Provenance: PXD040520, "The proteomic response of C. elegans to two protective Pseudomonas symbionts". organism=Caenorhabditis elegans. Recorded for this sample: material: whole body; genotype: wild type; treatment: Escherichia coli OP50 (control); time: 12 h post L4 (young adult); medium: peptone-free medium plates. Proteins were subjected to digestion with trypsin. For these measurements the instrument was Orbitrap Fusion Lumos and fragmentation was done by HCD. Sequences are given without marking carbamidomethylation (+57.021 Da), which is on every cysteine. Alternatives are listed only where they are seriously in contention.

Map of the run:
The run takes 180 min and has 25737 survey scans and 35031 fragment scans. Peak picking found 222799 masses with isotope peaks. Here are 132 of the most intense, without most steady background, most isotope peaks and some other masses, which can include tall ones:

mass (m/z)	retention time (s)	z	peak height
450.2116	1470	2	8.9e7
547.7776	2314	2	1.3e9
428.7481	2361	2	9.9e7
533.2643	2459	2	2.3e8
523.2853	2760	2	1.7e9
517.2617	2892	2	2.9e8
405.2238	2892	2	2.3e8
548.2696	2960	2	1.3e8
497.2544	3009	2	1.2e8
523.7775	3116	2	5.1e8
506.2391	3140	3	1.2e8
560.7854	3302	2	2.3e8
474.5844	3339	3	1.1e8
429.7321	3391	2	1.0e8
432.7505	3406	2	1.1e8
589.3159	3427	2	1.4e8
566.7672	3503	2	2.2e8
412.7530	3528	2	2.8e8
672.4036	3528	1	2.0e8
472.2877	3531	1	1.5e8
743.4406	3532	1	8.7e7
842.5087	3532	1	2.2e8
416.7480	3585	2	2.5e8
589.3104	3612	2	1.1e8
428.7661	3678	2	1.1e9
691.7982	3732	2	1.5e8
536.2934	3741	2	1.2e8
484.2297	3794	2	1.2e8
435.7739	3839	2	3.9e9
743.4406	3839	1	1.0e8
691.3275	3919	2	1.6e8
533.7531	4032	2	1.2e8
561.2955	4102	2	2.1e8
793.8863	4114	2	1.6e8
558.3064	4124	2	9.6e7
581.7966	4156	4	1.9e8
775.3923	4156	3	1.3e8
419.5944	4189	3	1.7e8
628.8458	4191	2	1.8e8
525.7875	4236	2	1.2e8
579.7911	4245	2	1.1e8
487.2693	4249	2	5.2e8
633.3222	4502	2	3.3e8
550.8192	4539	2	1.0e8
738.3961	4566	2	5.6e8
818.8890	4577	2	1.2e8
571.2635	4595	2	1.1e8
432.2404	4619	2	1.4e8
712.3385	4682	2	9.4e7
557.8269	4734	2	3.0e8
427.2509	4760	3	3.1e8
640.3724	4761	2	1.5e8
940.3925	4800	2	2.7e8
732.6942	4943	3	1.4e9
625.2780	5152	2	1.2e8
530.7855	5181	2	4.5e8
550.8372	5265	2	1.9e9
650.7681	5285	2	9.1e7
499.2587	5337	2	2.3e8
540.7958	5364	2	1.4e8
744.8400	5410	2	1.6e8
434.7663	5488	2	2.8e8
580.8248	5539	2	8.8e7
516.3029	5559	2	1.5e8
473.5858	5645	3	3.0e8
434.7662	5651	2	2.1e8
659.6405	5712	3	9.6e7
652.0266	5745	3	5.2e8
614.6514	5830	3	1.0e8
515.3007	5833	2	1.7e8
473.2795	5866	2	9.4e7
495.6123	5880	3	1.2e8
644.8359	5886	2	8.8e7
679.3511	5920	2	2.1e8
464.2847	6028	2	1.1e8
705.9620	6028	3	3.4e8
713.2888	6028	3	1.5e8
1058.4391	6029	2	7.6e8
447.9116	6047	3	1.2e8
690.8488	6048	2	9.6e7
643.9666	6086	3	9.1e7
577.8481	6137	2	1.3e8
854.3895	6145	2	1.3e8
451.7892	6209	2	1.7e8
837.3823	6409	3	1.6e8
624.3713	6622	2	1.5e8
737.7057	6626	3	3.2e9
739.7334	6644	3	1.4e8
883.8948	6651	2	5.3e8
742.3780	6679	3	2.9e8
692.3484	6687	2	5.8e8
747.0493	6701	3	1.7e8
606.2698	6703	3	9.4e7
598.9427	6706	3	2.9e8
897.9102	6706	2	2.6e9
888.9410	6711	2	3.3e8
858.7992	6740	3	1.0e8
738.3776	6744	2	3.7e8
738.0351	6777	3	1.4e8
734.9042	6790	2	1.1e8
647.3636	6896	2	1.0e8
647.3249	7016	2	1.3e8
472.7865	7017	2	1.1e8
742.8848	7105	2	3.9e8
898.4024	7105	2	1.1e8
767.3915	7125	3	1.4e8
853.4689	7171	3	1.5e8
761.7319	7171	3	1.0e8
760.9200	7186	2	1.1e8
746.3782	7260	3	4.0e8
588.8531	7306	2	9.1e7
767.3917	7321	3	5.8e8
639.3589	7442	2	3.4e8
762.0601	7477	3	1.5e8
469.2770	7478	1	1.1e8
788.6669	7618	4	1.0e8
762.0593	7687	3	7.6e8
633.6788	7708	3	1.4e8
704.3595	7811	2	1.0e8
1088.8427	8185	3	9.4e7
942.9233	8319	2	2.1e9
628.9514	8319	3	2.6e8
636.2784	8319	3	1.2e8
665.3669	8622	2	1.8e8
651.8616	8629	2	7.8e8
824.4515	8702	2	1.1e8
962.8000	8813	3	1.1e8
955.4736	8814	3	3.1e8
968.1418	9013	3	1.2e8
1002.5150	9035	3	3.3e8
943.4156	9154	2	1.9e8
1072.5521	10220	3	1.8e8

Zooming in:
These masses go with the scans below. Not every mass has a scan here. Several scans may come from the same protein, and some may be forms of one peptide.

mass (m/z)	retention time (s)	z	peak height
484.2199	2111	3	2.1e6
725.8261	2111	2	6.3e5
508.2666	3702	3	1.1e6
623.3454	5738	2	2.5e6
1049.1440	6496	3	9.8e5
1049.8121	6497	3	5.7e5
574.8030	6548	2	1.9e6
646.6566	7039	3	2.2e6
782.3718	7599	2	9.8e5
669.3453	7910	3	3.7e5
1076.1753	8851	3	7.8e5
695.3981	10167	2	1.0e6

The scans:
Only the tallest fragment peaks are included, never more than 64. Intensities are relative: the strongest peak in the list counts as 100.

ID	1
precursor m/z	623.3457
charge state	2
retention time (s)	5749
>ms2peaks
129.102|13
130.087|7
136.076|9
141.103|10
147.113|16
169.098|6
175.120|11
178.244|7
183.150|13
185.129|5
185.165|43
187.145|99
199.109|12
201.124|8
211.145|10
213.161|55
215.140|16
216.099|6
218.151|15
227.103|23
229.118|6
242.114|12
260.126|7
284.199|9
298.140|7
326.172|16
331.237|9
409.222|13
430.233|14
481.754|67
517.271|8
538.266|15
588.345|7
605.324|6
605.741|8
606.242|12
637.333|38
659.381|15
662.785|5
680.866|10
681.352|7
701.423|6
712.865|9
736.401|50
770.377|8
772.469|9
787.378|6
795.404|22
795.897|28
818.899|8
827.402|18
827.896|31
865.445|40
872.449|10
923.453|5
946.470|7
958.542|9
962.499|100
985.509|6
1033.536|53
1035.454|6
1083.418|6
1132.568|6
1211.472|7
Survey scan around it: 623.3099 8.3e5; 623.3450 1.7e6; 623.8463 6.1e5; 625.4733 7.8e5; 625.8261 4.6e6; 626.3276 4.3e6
Ion assignments: immonium Y = 136.076, AP-CO internal = 141.103, AP internal = 169.098, y1 = 175.120, a2 = 185.165, PE-CO internal = 199.109, EV-CO internal = 201.124, b2 = 213.161, PE internal = 227.103, EV internal = 229.118, b3 = 284.199, APE internal = 298.140, PEV internal = 326.172, y3 = 409.222, y8++ = 481.754, y9++ = 517.271, y4 = 538.266, y5 = 637.333, y6 = 736.401, y7 = 865.445, y8 = 962.499, y9 = 1033.536
Candidate peptides:
- LVAPEVVEAYR (99%)
From: RNA helicase (ddx-27, Q95XM9)

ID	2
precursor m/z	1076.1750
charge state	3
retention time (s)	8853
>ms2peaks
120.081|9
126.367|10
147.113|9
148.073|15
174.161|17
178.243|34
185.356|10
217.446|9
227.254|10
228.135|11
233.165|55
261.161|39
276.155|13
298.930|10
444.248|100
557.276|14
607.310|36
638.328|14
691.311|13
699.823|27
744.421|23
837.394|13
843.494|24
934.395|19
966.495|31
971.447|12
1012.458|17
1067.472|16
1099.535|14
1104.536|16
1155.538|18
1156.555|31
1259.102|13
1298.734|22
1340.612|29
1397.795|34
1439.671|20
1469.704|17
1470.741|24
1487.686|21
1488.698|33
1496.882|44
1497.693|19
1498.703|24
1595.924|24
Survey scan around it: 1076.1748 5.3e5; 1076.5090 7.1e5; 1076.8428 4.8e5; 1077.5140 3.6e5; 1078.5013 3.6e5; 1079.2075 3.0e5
Ion assignments: nothing assigned
Candidate peptides: no reliable match

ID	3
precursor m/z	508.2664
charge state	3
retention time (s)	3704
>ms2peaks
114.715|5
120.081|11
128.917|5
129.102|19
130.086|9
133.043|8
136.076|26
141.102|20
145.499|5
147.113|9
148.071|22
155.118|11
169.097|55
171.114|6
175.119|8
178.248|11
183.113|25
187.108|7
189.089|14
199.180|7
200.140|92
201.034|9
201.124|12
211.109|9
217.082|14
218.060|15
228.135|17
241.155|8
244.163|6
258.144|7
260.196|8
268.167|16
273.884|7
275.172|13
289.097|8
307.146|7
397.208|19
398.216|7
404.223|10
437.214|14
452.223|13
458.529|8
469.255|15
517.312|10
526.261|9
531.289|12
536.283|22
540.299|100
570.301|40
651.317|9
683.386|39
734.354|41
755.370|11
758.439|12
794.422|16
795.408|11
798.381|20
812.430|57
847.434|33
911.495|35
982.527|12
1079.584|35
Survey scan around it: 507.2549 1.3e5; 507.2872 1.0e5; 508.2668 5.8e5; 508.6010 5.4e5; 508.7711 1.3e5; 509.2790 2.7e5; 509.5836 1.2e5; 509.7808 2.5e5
Ion assignments: y1-H2O = 129.102, y1-NH3 = 130.086, PA-CO internal = 141.102, y1 = 147.113, PA internal = 169.097, AV internal = 171.114, LS-H2O internal = 183.113, SE-CO internal = 189.089, a2 = 200.140, LS internal = 201.124, b2-NH3 = 211.109, SE internal = 217.082, b2 = 228.135, y2-NH3 = 258.144, PAV internal = 268.167, y2 = 275.172, EPAV internal = 397.208, y4-NH3 = 452.223, y4 = 469.255, y10-H2O++ = 531.289, y10++ = 540.299, y5 = 570.301, y6 = 683.386, y7-H2O = 794.422, y7-NH3 = 795.408, y7 = 812.430, y8 = 911.495, y9 = 982.527, y10 = 1079.584
Candidate peptides:
- NLSEPAVELTGHQK (99%)
From: Coronin-like protein cor-1 (cor-1, Q21624)

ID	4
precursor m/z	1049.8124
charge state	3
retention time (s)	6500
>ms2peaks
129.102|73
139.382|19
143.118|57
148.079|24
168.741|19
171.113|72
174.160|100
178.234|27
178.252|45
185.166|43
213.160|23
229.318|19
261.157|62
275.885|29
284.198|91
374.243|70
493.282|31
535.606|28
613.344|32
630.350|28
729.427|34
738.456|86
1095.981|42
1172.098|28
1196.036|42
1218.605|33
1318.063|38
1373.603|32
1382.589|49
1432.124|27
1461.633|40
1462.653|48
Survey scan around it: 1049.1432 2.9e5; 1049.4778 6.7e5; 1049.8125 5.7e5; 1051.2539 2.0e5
Ion assignments: y1-H2O = 129.102, a2 = 143.118, b2 = 171.113, y3 = 261.157, b3 = 284.198, y4 = 374.243, y6 = 630.350, y7 = 729.427, y13 = 1461.633, b27-H2O++ = 1462.653
Candidate peptides:
- AVIVEDEAEAAEAEEKDEEEDDVQQLGGK via the M+2 peak (90%)
From: RNA helicase (ddx-27, Q95XM9)

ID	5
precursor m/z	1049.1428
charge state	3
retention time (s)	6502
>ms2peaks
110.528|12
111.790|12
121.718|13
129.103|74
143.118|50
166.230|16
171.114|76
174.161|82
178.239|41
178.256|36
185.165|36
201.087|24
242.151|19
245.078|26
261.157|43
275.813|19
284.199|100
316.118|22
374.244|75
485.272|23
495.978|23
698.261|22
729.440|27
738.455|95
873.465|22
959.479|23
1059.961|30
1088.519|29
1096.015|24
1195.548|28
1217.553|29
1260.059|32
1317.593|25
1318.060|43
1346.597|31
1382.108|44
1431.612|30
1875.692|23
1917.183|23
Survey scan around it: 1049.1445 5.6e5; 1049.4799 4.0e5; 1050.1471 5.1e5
Ion assignments: y1-H2O = 129.103, a2 = 143.118, b2 = 171.114, EA internal = 201.087, QL internal = 242.151, ED internal = 245.078, y3 = 261.157, b3 = 284.199, DEA internal = 316.118, y4 = 374.244, y5-NH3 = 485.272, y7 = 729.440, y9 = 959.479, y19++ = 1059.961, y10 = 1088.519, y22++ = 1195.548, y11 = 1217.553, y23++ = 1260.059, y24++ = 1317.593, y12 = 1346.597, y25++ = 1382.108, y26++ = 1431.612
Candidate peptides:
- AVIVEDEAEAAEAEEKDEEEDDVQQLGGK (90%)
From: RNA helicase (ddx-27, Q95XM9)

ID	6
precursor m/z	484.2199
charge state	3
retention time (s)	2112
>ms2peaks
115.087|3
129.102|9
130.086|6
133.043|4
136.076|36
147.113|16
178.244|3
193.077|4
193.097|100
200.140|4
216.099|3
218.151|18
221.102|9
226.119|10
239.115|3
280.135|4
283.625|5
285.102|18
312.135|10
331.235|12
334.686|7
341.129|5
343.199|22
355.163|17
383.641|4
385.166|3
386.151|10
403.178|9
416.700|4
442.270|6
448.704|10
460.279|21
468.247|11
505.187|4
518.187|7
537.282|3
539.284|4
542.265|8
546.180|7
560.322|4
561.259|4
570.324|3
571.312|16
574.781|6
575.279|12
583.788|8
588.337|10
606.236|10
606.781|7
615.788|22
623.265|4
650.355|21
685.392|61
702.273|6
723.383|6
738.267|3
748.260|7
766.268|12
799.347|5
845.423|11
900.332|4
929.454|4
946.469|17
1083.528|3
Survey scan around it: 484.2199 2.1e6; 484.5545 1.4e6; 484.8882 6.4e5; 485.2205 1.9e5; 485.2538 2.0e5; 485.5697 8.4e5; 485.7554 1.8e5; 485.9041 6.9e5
Ion assignments: y1-H2O = 129.102, y1-NH3 = 130.086, immonium C(cam) = 133.043, immonium Y = 136.076, y1 = 147.113, a2 = 193.097, y2-H2O = 200.140, y2 = 218.151, HT-H2O internal = 221.102, PQ internal = 226.119, HT internal = 239.115, M[Oxidation]H internal = 285.102, y3 = 331.235, y6-NH3++ = 334.686, y6++ = 343.199, PQE internal = 355.163, b6++ = 383.641, M[Oxidation]HT internal = 386.151, y4-H2O = 442.270, y4 = 460.279, PQEL internal = 468.247, b4 = 505.187, PQELA internal = 539.284, y9++ = 542.265, M[Oxidation]HTC internal = 546.180, y5-H2O = 570.324, y5-NH3 = 571.312, y10-CH4SO++ = 583.788, y5 = 588.337, b5 = 606.236, y10-H2O++ = 606.781, y10++ = 615.788, y6 = 685.392, b6-CH4SO = 702.273, b6-H2O = 748.260, b6 = 766.268, y7 = 845.423, y8 = 946.469, y9 = 1083.528
Candidate peptides:
- GYM[Oxidation]HTCPQELAK (99%)
From: Mitochondrial cytochrome c oxidase subunit VIc/VIIs domain-containing protein (cox-6c, O76367)

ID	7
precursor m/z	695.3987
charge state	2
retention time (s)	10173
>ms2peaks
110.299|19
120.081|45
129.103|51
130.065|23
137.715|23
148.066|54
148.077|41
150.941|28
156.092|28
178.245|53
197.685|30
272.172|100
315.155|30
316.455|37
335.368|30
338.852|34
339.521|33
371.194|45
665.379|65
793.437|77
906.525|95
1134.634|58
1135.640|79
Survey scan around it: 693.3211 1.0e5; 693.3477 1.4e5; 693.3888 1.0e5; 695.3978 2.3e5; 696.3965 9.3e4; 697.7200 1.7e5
Ion assignments: immonium F = 120.081, a2 = 129.103, y2 = 272.172, b4 = 371.194, y5 = 665.379, y6 = 793.437, y7 = 906.525, y9 = 1134.634, y9 M+1 = 1135.640
Candidate peptides:
- GVVDILQFFVPR (99%)
From: Coronin-like protein cor-1 (cor-1, Q21624)

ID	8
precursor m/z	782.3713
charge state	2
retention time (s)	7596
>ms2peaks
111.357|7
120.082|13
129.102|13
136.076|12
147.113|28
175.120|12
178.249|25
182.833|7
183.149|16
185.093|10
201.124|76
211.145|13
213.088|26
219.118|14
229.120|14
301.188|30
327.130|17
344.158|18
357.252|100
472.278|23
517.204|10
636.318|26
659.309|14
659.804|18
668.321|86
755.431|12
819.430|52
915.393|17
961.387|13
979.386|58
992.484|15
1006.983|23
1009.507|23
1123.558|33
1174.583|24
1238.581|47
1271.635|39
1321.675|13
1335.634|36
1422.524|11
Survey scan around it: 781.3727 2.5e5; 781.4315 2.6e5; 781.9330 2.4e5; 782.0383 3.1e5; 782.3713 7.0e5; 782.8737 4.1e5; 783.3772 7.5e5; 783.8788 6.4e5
Ion assignments: nothing assigned
Candidate peptides: unassigned

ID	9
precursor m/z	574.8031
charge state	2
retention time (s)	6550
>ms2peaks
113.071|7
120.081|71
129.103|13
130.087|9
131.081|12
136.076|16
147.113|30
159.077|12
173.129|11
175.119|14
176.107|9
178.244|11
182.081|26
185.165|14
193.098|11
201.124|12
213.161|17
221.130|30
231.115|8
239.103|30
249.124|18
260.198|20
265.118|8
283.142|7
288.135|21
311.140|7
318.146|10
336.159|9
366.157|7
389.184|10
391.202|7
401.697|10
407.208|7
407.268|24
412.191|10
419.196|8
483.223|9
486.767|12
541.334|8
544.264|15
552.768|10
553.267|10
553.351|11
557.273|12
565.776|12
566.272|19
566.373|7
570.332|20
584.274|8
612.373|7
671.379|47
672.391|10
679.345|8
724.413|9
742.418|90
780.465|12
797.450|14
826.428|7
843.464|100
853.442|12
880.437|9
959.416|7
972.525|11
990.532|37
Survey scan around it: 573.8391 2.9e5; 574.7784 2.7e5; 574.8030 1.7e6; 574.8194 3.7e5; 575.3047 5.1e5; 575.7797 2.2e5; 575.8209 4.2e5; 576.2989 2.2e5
Ion assignments: immonium F = 120.081, y1-H2O = 129.103, y1-NH3 = 130.087, a2 = 131.081, immonium Y = 136.076, y1 = 147.113, b2 = 159.077, TF-CO internal = 221.130, TF-H2O internal = 231.115, TF internal = 249.124, y2 = 260.198, TY internal = 265.118, b3-H2O = 288.135, YF internal = 311.140, ATY-H2O internal = 318.146, ATY internal = 336.159, b4-H2O = 389.184, y3 = 407.268, TYF internal = 412.191, ATYF internal = 483.223, y8-H2O++ = 486.767, y4 = 570.332, y5 = 671.379, y6-H2O = 724.413, y6 = 742.418, y7 = 843.464, y8-H2O = 972.525, y8 = 990.532
Candidate peptides:
- GTFTATYFLK (99%)
From: Complex I-B12 (CELE_Y38E10A.24, Q9NAI7)

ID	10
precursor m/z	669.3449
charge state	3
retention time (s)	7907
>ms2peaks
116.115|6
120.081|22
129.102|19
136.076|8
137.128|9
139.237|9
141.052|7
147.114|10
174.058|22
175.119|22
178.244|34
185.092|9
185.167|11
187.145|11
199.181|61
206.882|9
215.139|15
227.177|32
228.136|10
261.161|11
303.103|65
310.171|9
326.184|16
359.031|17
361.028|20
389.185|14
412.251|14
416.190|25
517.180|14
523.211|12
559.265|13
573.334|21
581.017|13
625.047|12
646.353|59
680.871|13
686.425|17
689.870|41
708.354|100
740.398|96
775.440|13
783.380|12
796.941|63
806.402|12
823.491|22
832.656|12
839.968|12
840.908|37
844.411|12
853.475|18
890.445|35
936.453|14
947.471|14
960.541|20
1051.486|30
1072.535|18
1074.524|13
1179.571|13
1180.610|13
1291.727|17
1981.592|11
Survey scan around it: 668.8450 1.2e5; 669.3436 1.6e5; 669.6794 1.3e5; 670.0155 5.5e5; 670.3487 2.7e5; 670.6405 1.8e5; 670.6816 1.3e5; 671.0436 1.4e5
Ion assignments: immonium Y = 136.076, y1 = 175.119, a2 = 199.181, b2 = 227.177, b13-NH3++ = 689.870, y5 = 708.354, y13++ = 783.380, y14++ = 840.908, y15++ = 890.445, y7 = 936.453, y8 = 1051.486, y9 = 1179.571
Candidate peptides:
- ILVDGTDLKDIDPSYWR (98%)
From: ABC transmembrane type-1 domain-containing protein (haf-3, O17895)

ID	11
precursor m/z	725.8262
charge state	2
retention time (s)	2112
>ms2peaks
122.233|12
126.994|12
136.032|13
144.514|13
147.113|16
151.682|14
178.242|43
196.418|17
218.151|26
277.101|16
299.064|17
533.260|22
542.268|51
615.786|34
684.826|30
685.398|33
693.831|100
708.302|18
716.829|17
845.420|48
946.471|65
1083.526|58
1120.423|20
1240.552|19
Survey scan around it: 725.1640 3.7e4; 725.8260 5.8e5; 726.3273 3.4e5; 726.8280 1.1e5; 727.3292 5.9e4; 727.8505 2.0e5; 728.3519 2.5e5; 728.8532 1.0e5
Same neutral mass as scan 6, in a different charge state and at about the same time. The peaks in common include that scan's y1, y2, y6, y7, y8, y9, y9++ and y10++.
Ion assignments: y1 = 147.113, y2 = 218.151, y9-H2O++ = 533.260, y9++ = 542.268, y10++ = 615.786, y6 = 685.398, prec-CH4SO++ = 693.831, prec-H2O++ = 716.829, y7 = 845.420, y8 = 946.471, y9 = 1083.526, b9 = 1120.423, b11-CH4SO = 1240.552
Candidate peptides:
- GYM[Oxidation]HTCPQELAK (99%)
From: Mitochondrial cytochrome c oxidase subunit VIc/VIIs domain-containing protein (cox-6c, O76367)

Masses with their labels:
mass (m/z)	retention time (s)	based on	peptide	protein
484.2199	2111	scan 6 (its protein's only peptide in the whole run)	GYM[Oxidation]HTCPQELAK	cox-6c (rests on one peptide)
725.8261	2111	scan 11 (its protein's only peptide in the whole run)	GYM[Oxidation]HTCPQELAK	cox-6c (rests on one peptide)
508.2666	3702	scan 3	NLSEPAVELTGHQK	cor-1
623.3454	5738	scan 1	LVAPEVVEAYR	ddx-27
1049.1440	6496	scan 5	AVIVEDEAEAAEAEEKDEEEDDVQQLGGK	ddx-27
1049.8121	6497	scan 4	AVIVEDEAEAAEAEEKDEEEDDVQQLGGK via the M+2 peak	ddx-27
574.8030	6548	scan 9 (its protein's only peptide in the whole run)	GTFTATYFLK	Complex I-B12 (Q9NAI7) (rests on one peptide)
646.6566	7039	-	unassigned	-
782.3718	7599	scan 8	unassigned	-
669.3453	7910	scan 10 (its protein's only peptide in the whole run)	ILVDGTDLKDIDPSYWR	haf-3 (rests on one peptide)
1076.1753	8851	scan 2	unassigned	-
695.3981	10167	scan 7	GVVDILQFFVPR	cor-1

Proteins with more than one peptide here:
- Scans 1, 4 and 5: 2 peptides of RNA helicase (ddx-27, Q95XM9). These scans cover residues 80-108 and 521-531 of its 739 residues.
- Scans 3 and 7: 2 peptides of Coronin-like protein cor-1 (cor-1, Q21624). These scans cover residues 117-130 and 339-350 of its 607 residues.